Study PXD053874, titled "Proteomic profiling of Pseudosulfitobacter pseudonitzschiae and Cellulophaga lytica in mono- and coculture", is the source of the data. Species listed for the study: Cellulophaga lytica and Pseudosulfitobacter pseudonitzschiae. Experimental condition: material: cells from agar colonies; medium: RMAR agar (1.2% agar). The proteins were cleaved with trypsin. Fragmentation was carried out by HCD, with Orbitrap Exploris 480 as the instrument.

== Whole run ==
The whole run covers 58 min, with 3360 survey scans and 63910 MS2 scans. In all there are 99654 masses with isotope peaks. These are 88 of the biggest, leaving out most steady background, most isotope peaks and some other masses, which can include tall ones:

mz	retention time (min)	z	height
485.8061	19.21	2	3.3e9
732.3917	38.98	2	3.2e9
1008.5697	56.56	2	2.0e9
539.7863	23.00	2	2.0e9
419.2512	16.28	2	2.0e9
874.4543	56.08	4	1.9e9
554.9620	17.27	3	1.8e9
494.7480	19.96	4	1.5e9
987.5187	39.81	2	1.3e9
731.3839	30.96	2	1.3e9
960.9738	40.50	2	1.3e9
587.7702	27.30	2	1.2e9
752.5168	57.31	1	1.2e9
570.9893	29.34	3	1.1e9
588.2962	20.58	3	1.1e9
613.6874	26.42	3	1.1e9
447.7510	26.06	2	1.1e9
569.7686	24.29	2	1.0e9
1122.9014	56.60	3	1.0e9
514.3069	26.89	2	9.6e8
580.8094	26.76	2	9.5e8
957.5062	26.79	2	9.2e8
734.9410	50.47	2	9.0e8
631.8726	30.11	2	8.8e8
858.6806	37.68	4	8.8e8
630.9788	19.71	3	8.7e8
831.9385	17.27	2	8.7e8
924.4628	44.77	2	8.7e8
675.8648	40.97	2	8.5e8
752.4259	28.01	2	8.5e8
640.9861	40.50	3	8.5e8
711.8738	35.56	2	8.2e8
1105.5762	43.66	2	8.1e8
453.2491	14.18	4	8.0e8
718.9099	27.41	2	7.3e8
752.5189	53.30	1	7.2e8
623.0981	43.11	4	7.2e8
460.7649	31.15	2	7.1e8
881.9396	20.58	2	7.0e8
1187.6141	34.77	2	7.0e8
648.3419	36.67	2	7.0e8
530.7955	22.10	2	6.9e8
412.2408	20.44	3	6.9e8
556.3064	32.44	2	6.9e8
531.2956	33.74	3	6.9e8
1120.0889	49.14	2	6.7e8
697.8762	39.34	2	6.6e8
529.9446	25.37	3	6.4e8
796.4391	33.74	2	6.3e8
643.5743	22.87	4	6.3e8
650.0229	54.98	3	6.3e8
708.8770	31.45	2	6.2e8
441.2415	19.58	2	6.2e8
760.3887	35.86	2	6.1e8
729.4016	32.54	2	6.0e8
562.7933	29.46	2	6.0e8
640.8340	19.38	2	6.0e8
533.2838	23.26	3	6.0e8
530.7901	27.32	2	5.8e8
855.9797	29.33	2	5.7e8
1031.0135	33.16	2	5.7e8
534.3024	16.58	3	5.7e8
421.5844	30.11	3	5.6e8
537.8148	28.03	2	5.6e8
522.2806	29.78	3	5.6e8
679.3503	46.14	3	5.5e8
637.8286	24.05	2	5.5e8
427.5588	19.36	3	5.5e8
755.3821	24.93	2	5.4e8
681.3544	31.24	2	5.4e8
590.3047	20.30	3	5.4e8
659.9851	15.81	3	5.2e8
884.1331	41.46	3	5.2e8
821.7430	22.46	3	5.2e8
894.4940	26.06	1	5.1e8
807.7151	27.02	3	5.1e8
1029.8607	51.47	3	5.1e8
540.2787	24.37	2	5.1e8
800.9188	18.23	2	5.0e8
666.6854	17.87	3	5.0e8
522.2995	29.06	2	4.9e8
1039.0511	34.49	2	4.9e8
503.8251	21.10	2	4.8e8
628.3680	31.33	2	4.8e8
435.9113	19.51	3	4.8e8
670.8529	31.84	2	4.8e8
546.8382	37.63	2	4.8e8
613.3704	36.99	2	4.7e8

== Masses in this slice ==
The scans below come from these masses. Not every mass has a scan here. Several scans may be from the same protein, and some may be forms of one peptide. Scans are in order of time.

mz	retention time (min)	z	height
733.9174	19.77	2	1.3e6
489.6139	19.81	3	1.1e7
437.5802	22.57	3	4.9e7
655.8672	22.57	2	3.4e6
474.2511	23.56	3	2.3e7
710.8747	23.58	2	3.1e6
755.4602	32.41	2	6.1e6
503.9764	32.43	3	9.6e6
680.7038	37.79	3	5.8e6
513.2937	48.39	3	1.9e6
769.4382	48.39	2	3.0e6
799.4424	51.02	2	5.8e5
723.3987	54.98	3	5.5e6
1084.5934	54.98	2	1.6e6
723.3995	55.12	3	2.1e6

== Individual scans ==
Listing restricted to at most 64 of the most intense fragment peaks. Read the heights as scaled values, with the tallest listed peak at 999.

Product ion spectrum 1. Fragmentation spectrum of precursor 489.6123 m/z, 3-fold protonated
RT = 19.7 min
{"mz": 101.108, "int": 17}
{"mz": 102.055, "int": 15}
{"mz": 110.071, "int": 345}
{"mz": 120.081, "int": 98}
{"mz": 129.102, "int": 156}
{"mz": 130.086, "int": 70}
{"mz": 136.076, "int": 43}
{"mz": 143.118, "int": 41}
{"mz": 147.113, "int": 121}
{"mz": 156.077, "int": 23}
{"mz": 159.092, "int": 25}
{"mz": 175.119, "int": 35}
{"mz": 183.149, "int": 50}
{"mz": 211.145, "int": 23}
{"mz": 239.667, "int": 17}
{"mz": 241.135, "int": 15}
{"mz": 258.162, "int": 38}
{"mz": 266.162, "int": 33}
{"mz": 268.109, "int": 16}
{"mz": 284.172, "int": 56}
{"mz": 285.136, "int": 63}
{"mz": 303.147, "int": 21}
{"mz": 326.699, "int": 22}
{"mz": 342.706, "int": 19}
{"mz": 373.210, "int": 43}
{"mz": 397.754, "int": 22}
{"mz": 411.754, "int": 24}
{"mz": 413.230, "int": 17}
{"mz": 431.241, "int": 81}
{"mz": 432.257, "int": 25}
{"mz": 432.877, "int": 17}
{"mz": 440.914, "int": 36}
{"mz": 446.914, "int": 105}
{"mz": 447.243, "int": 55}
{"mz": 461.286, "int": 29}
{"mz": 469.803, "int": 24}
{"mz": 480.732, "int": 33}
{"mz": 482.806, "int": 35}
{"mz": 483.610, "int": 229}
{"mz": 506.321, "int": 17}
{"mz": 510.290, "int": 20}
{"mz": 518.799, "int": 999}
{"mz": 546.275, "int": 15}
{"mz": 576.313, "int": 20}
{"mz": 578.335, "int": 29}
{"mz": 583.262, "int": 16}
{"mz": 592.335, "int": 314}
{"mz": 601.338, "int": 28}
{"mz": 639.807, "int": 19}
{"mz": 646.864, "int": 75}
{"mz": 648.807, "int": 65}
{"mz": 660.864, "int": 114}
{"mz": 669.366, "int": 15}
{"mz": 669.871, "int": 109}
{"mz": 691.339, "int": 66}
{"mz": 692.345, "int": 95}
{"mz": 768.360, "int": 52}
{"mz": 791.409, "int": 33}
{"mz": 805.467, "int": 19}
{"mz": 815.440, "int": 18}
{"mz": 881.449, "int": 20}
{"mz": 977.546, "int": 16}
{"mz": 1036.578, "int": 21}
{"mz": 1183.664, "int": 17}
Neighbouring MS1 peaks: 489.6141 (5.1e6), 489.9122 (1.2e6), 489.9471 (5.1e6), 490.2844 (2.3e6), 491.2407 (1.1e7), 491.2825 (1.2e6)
Call: RRPIEGLVDFHK, probability 99%
Protein: N-acetylglucosamine kinase (Celly_2599, F0R9S1)
Peak annotations: 101.11: imm. K, 102.06: imm. E, 110.07: imm. H, 120.08: imm. F, 129.10: y1-H2O, 130.09: y1-NH3, 147.11: y1, 183.15: int. PI-CO, 211.15: int. PI, 266.16: y2-H2O, 284.17: y2, 285.14: int. FH, 326.70: b5(2+), 411.75: b7(2+), 413.23: y3-H2O, 431.24: y3, 461.29: b8(2+), 483.61: prec-H2O(3+), 506.32: b4-NH3, 510.29: b9-NH3(2+), 518.80: b9(2+), 592.34: b10(2+), 646.86: y11-H2O(2+), 660.86: b11(2+), 805.47: b7-NH3, 815.44: y7, 1183.66: b10

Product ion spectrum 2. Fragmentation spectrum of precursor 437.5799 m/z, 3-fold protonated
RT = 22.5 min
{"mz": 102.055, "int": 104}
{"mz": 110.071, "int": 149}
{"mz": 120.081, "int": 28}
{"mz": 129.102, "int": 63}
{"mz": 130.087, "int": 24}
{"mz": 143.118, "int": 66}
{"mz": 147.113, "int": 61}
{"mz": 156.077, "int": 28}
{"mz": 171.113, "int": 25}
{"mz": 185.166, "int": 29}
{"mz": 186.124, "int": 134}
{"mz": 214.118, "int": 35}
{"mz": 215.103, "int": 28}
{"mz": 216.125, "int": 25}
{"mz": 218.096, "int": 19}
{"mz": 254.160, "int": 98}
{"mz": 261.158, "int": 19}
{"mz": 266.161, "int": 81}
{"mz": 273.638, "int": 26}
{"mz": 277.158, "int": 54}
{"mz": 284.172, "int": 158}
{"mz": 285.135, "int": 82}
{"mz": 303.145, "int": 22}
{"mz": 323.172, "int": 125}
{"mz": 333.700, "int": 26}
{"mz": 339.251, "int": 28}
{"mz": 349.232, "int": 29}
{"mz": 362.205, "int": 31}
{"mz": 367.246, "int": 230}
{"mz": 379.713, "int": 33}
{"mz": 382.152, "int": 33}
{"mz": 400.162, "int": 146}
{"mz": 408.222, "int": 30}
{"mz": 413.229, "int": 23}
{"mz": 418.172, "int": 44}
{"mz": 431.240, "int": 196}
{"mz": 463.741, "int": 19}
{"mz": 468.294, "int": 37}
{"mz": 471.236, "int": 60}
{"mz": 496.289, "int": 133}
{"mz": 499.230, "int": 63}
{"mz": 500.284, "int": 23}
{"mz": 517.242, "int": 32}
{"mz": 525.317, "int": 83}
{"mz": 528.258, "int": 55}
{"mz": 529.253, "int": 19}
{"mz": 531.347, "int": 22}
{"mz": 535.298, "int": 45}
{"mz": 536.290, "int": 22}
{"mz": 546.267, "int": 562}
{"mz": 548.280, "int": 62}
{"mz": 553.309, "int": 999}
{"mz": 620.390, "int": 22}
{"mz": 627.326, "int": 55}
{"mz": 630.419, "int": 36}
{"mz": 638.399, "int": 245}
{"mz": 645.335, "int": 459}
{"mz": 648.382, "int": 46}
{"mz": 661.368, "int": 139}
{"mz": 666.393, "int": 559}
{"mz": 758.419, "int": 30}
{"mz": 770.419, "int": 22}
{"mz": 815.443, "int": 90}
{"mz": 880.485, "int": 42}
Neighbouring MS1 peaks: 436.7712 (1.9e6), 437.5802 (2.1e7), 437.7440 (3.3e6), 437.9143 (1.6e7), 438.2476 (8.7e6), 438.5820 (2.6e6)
Relative to scan 1, this peptide measures about 156.10 Da lighter. The peaks in common include scan 1's y1, y2, y3 and y7. Moved by the same mass, divided by the ion's charge: scan 1's b7(2+) to 333.70 (b6(2+) here).
Call: RPIEGLVDFHK, probability 99%
Protein: N-acetylglucosamine kinase (Celly_2599, F0R9S1)
Peak annotations: 102.06: imm. E, 110.07: imm. H, 120.08: imm. F, 129.10: y1-H2O, 130.09: y1-NH3, 143.12: int. GL-CO, 147.11: y1, 171.11: int. GL, 215.10: int. VD, 216.13: y3(2+), 254.16: b2, 266.16: y2-H2O, 273.64: y4(2+), 277.16: b5(2+), 284.17: y2, 285.14: int. FH, 323.17: y5(2+), 333.70: b6(2+), 339.25: a3, 349.23: b3-H2O, 367.25: b3, 379.71: y6(2+), 400.16: int. DFH, 408.22: y7(2+), 413.23: y3-H2O, 431.24: y3, 463.74: y8-H2O(2+), 468.29: a4, 496.29: b4, 499.23: int. VDFH, 525.32: a5, 528.26: y4-H2O, 535.30: b5-H2O, 546.27: y4, 553.31: b5, 627.33: y5-H2O, 638.40: a6, 645.34: y5, 648.38: b6-H2O, 666.39: b6, 758.42: y6, 815.44: y7, 880.49: b8

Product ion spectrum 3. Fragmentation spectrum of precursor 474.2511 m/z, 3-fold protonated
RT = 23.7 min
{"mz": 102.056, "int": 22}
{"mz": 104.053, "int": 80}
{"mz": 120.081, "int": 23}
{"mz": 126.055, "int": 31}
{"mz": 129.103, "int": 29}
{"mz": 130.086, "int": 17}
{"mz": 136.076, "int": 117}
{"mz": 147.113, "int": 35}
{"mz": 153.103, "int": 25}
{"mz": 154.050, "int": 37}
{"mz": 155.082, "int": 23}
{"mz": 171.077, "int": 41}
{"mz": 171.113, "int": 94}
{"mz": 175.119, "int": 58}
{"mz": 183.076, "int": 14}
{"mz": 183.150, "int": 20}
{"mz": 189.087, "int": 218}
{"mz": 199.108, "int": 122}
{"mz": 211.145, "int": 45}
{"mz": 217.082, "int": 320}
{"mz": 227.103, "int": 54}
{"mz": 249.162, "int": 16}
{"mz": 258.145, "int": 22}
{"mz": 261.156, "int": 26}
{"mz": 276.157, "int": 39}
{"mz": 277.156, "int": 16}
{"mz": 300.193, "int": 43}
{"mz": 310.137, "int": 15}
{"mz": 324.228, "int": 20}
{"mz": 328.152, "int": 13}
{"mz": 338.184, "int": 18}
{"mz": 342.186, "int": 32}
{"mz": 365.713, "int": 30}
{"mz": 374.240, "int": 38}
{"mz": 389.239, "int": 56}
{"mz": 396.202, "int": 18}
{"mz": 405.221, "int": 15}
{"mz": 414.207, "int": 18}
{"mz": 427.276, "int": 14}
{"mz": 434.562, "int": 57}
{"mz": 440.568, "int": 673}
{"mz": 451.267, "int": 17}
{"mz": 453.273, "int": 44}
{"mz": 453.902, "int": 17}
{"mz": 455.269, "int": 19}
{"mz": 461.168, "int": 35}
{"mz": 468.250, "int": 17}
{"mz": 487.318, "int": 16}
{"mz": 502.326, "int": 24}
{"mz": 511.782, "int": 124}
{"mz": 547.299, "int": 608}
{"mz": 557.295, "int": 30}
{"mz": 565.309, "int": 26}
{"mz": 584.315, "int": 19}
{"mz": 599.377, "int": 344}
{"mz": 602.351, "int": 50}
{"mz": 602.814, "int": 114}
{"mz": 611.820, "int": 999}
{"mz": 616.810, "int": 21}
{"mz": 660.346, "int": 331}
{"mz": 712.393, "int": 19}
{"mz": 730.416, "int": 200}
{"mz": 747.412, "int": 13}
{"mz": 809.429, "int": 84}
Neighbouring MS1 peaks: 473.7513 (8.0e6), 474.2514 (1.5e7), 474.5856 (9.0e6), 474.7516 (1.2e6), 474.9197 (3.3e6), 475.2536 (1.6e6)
Call: TPEAGRPFNLYR, probability 99%
Protein: Polysaccharide export protein (Celly_2643, F0R9W5)
Peak annotations: 102.06: imm. E, 120.08: imm. F, 136.08: imm. Y, 171.11: a2, 175.12: y1, 199.11: b2, 227.10: int. PE, 249.16: int. LY-CO, 277.16: int. LY, 310.14: b3-H2O, 328.15: b3, 338.18: y2, 405.22: y6(2+), 414.21: int. EAGR, 440.57: y11(3+), 451.27: y3, 468.25: prec-H2O(3+), 511.78: y8(2+), 547.30: y9(2+), 565.31: y4, 602.81: y10-H2O(2+), 611.82: y10(2+), 660.35: y11(2+), 809.43: y6
Further peaks fit a co-eluting peptide: SEMPLIEK, charge 2, m/z 473.75; its peaks: 147.11: y1, 217.08: b2, 276.16: y2, 389.24: y3, 502.33: y4, 599.38: y5, 730.42: y6

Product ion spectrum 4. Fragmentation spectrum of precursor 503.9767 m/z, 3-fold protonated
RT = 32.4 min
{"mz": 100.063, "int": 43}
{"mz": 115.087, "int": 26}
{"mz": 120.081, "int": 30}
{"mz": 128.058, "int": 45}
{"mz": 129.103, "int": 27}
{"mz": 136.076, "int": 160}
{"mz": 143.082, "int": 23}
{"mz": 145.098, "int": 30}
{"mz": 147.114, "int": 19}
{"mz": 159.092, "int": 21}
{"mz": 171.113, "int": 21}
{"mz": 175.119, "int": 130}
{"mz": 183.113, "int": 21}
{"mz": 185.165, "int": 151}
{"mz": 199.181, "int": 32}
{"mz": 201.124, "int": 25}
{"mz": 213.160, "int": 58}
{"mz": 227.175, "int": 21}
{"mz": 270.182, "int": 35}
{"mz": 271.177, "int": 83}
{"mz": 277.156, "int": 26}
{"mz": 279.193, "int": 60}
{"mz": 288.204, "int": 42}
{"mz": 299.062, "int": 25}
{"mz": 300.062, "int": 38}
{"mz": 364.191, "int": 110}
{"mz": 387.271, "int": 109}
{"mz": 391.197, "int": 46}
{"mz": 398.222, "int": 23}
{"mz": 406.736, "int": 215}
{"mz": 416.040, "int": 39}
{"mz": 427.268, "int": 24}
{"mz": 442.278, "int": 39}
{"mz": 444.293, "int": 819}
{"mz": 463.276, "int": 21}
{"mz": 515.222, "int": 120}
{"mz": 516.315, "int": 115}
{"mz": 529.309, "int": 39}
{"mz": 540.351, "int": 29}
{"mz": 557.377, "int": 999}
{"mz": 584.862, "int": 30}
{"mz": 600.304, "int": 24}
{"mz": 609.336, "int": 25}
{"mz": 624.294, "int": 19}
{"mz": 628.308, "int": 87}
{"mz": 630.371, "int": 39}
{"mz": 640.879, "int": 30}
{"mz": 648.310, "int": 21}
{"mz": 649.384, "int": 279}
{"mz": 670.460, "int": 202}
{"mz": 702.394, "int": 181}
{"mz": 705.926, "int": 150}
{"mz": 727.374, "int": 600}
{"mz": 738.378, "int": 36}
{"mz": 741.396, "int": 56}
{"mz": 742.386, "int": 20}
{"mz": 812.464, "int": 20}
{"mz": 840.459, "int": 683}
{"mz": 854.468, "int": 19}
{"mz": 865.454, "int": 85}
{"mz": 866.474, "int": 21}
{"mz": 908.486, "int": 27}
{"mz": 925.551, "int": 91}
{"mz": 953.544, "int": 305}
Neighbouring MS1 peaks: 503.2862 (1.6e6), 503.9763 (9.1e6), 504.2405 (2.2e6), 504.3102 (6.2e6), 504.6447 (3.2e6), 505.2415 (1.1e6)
Call: VIERNDLILGVIR, probability 99%
Protein: N-acetylglucosamine kinase (Celly_2599, F0R9S1)
Peak annotations: 171.11: int. LG, 175.12: y1, 185.17: a2, 199.18: int. LI-CO, 213.16: b2, 227.18: int. LI, 270.18: int. LGV, 271.18: y2-NH3, 279.19: y5(2+), 288.20: y2, 364.19: b6(2+), 387.27: y3, 427.27: y4-NH3, 444.29: y4, 515.22: int. ERND, 540.35: y5-NH3, 557.38: y5, 584.86: y10(2+), 649.38: y11(2+), 670.46: y6, 705.93: y12(2+), 727.37: b6, 812.46: a7, 840.46: b7, 925.55: a8, 953.54: b8

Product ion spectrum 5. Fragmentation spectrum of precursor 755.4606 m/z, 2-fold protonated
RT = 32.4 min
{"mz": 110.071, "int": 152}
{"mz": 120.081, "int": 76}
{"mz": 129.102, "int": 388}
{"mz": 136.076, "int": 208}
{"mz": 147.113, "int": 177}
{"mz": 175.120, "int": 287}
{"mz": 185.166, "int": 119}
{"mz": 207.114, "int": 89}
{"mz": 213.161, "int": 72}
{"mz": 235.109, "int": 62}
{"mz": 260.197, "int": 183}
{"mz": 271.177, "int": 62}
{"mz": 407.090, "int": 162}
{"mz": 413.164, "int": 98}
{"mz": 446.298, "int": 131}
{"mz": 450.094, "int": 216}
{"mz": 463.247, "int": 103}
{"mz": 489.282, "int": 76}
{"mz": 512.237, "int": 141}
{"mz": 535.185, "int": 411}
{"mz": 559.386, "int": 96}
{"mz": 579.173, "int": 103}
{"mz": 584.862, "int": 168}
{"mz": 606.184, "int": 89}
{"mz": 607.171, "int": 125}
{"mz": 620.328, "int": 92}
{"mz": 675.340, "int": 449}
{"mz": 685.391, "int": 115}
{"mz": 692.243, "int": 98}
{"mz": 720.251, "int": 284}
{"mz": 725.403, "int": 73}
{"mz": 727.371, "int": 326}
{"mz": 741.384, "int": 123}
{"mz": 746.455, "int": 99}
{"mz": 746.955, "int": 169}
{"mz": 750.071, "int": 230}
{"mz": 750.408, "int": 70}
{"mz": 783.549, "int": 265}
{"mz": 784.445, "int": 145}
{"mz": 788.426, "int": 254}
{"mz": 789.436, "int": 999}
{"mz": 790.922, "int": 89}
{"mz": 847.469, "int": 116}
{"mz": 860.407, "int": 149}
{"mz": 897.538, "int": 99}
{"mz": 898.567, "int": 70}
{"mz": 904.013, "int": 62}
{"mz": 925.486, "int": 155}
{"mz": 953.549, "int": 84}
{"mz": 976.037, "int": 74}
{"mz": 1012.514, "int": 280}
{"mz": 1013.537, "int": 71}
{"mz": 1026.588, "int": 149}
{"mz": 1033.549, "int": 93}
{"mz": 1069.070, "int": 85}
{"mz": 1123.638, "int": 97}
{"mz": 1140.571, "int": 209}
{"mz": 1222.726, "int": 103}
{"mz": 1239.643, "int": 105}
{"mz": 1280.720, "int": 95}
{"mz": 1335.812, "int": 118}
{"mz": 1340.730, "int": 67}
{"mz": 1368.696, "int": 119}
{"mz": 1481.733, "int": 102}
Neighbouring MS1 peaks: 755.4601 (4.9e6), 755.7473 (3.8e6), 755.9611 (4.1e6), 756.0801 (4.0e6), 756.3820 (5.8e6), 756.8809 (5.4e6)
Same neutral mass as scan 4, at another charge and at about the same time. Shared peaks include scan 4's b2, b6, b8, y1 and y10(2+).
Call: VIERNDLILGVIR, probability 99%
Protein: N-acetylglucosamine kinase (Celly_2599, F0R9S1)
Peak annotations: 175.12: y1, 185.17: a2, 213.16: b2, 271.18: y2-NH3, 584.86: y10(2+), 727.37: b6, 746.46: prec-H2O(2+), 746.96: prec-NH3(2+), 783.55: y7, 898.57: y8, 953.55: b8, 1123.64: b10, 1222.73: b11, 1280.72: y11-NH3, 1335.81: b12
Further peaks fit a co-eluting peptide: KADGSILVLEVQSHIGENTVR, charge 3, m/z 755.75; its peaks: 489.28: y4, 675.34: y6, 685.39: b7, 788.43: y7, 897.54: b9, 925.49: y8, 1026.59: b10, 1239.64: y11, 1368.70: y12

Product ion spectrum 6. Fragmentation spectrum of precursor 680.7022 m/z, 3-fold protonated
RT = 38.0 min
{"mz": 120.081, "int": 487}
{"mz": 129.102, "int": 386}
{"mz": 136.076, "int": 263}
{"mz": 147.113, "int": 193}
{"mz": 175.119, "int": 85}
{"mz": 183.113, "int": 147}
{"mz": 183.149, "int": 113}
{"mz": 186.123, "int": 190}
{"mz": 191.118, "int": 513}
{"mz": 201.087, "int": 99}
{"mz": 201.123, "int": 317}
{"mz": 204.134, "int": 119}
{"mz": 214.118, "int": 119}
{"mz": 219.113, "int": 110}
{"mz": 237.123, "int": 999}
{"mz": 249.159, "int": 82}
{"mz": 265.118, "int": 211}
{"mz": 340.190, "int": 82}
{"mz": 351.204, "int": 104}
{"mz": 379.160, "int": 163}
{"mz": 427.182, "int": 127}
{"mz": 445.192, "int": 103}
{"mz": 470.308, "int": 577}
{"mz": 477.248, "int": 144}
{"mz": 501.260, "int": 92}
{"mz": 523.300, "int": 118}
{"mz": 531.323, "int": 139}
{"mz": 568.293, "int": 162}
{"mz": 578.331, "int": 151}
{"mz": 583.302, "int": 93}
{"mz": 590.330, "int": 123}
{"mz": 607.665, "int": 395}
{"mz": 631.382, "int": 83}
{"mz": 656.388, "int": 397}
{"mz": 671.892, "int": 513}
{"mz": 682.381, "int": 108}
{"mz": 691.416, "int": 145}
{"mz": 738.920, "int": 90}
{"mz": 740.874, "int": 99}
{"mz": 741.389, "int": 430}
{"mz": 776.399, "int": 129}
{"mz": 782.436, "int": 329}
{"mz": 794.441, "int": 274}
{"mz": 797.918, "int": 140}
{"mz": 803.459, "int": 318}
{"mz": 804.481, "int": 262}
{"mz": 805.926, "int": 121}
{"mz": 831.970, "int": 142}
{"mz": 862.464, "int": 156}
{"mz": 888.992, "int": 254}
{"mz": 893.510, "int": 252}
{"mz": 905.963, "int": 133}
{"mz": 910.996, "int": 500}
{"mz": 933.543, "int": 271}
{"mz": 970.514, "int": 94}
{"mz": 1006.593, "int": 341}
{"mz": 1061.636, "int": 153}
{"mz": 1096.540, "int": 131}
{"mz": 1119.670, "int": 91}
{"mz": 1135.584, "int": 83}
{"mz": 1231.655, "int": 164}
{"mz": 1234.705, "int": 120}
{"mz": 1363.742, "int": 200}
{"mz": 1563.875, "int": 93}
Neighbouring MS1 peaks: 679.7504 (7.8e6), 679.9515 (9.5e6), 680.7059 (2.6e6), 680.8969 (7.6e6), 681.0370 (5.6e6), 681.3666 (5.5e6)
Call: no confident match

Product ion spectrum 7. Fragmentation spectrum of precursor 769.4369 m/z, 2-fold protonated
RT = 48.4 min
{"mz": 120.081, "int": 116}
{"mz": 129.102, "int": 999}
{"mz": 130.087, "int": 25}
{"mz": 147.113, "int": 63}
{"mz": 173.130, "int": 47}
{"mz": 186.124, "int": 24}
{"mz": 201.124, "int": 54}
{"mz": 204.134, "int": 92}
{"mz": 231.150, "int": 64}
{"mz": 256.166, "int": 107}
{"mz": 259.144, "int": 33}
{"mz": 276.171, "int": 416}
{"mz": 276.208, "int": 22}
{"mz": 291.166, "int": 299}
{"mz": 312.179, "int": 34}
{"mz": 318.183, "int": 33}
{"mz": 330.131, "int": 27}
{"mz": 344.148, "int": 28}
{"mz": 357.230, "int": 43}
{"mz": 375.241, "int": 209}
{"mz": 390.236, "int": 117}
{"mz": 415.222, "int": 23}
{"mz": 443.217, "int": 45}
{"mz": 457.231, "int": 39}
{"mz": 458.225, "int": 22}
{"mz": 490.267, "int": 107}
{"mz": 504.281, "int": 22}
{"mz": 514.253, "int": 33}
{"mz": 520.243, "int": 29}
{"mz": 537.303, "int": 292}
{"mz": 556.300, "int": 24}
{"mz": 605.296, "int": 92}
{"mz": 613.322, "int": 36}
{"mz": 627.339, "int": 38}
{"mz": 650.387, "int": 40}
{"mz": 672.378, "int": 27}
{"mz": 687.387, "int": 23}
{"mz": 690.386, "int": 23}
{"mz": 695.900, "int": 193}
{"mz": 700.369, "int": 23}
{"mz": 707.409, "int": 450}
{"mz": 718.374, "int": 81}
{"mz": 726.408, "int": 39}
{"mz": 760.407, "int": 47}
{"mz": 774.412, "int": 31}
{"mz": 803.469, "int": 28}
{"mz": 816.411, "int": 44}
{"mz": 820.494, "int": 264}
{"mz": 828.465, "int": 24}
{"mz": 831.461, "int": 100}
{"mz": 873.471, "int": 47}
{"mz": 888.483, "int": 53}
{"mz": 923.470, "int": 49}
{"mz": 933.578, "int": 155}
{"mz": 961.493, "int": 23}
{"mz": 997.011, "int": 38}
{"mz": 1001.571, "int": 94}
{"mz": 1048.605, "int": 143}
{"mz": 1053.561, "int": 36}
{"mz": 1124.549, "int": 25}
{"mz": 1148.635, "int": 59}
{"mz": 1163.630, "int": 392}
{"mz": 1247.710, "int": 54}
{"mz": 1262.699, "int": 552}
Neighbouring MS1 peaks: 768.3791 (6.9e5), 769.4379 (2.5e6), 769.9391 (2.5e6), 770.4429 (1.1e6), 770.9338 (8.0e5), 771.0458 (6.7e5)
Call: FKVDDLIGIFVSGK, probability 99%
Protein: Polysaccharide export protein (Celly_2643, F0R9W5)
Peak annotations: 120.08: imm. F, 129.10: y1-H2O, 130.09: y1-NH3, 147.11: y1, 186.12: y2-H2O, 204.13: y2, 259.14: b2-NH3, 276.17: b2, 291.17: y3, 318.18: int. GIF, 330.13: int. VDD, 344.15: int. DDL, 357.23: b3-H2O, 375.24: b3, 390.24: y4, 443.22: int. VDDL, 457.23: int. DDLI, 458.23: int. KVDD, 490.27: b4, 537.30: y5, 605.30: b5, 650.39: y6, 690.39: y7-NH3, 695.90: y13(2+), 700.37: b6-H2O, 707.41: y7, 718.37: b6, 803.47: y8-NH3, 820.49: y8, 831.46: b7, 888.48: b8, 933.58: y9, 1001.57: b9, 1048.61: y10, 1148.64: b10, 1163.63: y11, 1247.71: b11, 1262.70: y12

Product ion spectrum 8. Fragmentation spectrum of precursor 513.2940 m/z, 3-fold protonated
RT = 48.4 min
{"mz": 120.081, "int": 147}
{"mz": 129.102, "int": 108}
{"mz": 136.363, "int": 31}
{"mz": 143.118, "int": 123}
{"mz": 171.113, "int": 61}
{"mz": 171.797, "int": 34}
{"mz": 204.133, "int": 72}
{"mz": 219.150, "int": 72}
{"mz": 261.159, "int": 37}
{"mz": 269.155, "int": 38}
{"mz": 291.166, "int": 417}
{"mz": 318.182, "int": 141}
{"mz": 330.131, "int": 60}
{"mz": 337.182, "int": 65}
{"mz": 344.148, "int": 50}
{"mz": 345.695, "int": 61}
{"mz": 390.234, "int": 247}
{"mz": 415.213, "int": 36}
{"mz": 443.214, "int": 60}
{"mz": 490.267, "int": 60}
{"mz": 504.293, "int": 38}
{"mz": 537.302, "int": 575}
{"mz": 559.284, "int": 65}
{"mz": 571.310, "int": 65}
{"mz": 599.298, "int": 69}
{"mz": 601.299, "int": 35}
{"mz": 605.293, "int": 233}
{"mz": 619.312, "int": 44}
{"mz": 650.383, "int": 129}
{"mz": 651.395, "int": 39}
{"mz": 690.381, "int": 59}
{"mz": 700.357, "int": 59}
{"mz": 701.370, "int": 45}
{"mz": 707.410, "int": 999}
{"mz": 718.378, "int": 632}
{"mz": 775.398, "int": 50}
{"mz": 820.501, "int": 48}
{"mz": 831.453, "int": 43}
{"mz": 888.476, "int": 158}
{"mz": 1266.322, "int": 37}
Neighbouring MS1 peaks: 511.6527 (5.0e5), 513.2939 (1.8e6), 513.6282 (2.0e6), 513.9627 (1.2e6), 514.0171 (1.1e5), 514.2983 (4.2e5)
The same neutral mass as scan 7, at another charge and at about the same time. Shared peaks include that scan's b8, y2, y3, y4, y5, y6, y7 and y8.
Call: FKVDDLIGIFVSGK, probability 99%
Protein: Polysaccharide export protein (Celly_2643, F0R9W5)
Peak annotations: 120.08: imm. F, 129.10: y1-H2O, 143.12: int. IG-CO, 171.11: int. IG, 204.13: y2, 261.16: int. IF, 269.16: y5(2+), 291.17: y3, 318.18: int. GIF, 330.13: int. VDD, 344.15: int. DDL, 345.70: y7-NH3(2+), 390.23: y4, 443.21: int. VDDL, 490.27: b4, 537.30: y5, 605.29: b5, 650.38: y6, 690.38: y7-NH3, 700.36: b6-H2O, 707.41: y7, 718.38: b6, 820.50: y8, 831.45: b7, 888.48: b8

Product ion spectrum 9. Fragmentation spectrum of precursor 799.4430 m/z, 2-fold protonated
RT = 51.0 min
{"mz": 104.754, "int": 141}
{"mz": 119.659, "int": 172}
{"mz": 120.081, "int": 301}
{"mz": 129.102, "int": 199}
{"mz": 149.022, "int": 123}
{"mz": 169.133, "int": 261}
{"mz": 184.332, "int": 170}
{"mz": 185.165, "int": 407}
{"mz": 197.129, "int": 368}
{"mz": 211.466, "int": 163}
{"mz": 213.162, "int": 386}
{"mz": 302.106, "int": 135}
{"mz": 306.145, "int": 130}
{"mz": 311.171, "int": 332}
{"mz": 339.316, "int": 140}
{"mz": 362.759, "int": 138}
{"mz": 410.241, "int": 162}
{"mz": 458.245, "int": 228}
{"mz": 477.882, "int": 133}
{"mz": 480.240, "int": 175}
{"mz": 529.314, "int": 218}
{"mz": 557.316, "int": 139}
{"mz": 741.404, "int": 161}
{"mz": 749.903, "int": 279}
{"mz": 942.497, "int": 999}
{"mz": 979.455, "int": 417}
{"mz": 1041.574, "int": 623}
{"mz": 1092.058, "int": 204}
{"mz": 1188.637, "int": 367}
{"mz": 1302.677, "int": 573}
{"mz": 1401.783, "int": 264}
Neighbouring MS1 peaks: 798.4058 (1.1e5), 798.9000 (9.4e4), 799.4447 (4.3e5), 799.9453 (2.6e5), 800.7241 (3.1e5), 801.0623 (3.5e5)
Call: VPVNFVGSISYFLR, probability 90%
Protein: N-acetylglucosamine kinase (Celly_2599, F0R9S1)
Peak annotations: 120.08: imm. F, 169.13: a2, 197.13: b2, 311.17: int. PVN, 410.24: b4, 529.31: a5, 557.32: b5, 741.40: y13-NH3(2+), 749.90: y13(2+), 942.50: y8, 1041.57: y9, 1188.64: y10, 1302.68: y11

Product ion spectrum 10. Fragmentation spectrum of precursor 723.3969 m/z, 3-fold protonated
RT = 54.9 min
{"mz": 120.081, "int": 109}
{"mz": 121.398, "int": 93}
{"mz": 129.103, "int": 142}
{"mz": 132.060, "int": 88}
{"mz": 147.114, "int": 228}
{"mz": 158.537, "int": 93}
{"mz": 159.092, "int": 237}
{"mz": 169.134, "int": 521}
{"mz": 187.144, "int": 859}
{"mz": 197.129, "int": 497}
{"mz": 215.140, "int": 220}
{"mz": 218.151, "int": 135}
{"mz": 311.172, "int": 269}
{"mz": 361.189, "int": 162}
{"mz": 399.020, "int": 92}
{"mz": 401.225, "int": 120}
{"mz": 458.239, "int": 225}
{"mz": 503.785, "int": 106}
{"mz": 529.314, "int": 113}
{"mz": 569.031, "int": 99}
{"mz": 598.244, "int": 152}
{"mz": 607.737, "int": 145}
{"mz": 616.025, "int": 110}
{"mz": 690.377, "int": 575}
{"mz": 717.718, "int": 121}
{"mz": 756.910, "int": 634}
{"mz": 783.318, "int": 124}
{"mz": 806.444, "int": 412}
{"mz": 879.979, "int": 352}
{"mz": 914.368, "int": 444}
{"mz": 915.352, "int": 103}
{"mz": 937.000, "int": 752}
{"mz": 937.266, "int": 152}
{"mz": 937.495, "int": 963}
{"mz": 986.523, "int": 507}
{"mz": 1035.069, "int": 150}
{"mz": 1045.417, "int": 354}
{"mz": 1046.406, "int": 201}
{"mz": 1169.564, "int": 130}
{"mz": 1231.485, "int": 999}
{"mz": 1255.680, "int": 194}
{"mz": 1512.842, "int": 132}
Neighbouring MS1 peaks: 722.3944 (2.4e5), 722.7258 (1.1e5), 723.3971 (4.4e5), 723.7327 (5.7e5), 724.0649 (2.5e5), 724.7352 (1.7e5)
Call: VPVNFVGSISYFLREELAK, probability 99%
Protein: N-acetylglucosamine kinase (Celly_2599, F0R9S1)
Peak annotations: 120.08: imm. F, 129.10: y1-H2O, 147.11: y1, 169.13: a2, 197.13: b2, 218.15: y2, 311.17: int. PVN, 361.19: int. VNF, 458.24: int. PVNF, 690.38: y18(3+), 717.72: prec-NH3(3+), 756.91: y13(2+), 806.44: y14(2+), 879.98: y15(2+), 937.00: y16(2+), 937.50: y16(2+) isotope, 1035.07: y18(2+), 1255.68: y10

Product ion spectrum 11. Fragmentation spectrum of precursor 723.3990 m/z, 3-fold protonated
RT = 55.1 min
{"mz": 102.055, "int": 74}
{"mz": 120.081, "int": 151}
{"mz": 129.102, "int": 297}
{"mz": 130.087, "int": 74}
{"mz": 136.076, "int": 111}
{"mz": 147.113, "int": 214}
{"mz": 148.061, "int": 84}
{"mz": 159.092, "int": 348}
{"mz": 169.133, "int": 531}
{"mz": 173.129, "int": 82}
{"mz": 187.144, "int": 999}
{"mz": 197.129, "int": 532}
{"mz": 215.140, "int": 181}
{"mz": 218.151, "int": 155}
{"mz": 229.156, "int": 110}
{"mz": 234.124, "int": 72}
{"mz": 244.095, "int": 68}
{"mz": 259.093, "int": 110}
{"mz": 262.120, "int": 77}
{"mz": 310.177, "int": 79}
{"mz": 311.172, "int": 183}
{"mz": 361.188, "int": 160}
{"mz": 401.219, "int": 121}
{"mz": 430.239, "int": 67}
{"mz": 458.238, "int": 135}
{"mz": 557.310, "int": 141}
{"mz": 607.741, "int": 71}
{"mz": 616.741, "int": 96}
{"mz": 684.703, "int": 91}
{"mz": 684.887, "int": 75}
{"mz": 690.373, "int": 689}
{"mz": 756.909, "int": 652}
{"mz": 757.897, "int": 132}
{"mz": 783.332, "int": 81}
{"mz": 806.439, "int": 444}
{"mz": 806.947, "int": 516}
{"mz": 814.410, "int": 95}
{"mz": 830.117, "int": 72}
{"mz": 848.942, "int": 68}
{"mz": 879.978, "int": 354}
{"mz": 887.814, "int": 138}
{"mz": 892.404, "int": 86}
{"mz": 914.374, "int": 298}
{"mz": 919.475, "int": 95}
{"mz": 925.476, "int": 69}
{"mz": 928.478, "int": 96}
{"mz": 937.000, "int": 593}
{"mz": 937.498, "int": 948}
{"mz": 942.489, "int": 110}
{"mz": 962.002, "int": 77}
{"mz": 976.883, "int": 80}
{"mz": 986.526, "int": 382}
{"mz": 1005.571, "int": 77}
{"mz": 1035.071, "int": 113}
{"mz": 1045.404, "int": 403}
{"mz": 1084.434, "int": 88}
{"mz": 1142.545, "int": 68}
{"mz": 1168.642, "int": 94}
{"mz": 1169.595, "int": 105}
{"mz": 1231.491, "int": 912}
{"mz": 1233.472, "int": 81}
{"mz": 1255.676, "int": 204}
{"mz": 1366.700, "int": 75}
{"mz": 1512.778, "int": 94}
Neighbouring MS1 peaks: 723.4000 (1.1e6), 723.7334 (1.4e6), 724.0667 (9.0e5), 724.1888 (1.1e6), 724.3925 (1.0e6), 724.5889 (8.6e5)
Same precursor as scan 10 and at about the same time. The peaks in common include scan 10's y2, y10, y13(2+), y14(2+), y15(2+), y16(2+), y18(2+) and y18(3+).
Call: VPVNFVGSISYFLREELAK, probability 99%
Protein: N-acetylglucosamine kinase (Celly_2599, F0R9S1)
Peak annotations: 102.06: imm. E, 120.08: imm. F, 129.10: y1-H2O, 130.09: y1-NH3, 136.08: imm. Y, 147.11: y1, 169.13: a2, 197.13: b2, 218.15: y2, 311.17: int. PVN, 361.19: int. VNF, 458.24: int. PVNF, 557.31: b5, 684.89: y11(2+), 690.37: y18(3+), 756.91: y13(2+), 806.44: y14(2+), 806.95: y14(2+) isotope, 879.98: y15(2+), 919.48: b16(2+), 928.48: y16-NH3(2+), 937.00: y16(2+), 937.50: y16(2+) isotope, 986.53: y17(2+), 1005.57: y8, 1035.07: y18(2+), 1168.64: y9, 1255.68: y10

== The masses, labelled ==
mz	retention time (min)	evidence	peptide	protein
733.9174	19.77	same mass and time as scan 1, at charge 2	RRPIEGLVDFHK	N-acetylglucosamine kinase (F0R9S1)
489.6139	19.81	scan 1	RRPIEGLVDFHK	N-acetylglucosamine kinase (F0R9S1)
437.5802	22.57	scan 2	RPIEGLVDFHK	N-acetylglucosamine kinase (F0R9S1)
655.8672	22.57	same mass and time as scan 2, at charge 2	RPIEGLVDFHK	N-acetylglucosamine kinase (F0R9S1)
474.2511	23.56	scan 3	TPEAGRPFNLYR	Polysaccharide export protein (F0R9W5)
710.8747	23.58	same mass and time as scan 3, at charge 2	TPEAGRPFNLYR	Polysaccharide export protein (F0R9W5)
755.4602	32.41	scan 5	VIERNDLILGVIR	N-acetylglucosamine kinase (F0R9S1)
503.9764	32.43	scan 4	VIERNDLILGVIR	N-acetylglucosamine kinase (F0R9S1)
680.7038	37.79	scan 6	unassigned	-
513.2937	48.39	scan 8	FKVDDLIGIFVSGK	Polysaccharide export protein (F0R9W5)
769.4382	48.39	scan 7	FKVDDLIGIFVSGK	Polysaccharide export protein (F0R9W5)
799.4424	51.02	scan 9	VPVNFVGSISYFLR	N-acetylglucosamine kinase (F0R9S1)
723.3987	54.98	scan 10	VPVNFVGSISYFLREELAK	N-acetylglucosamine kinase (F0R9S1)
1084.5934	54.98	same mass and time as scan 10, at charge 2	VPVNFVGSISYFLREELAK	N-acetylglucosamine kinase (F0R9S1)
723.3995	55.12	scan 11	VPVNFVGSISYFLREELAK	N-acetylglucosamine kinase (F0R9S1)

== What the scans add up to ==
- Scans 1, 2, 4, 5, 9, 10 and 11: 5 peptides of N-acetylglucosamine kinase (Celly_2599, F0R9S1). These scans cover residues 237-280 of its 283 residues.
- Scans 3, 7 and 8: 2 peptides of Polysaccharide export protein (Celly_2643, F0R9W5). These scans cover residues 51-76 of its 257 residues.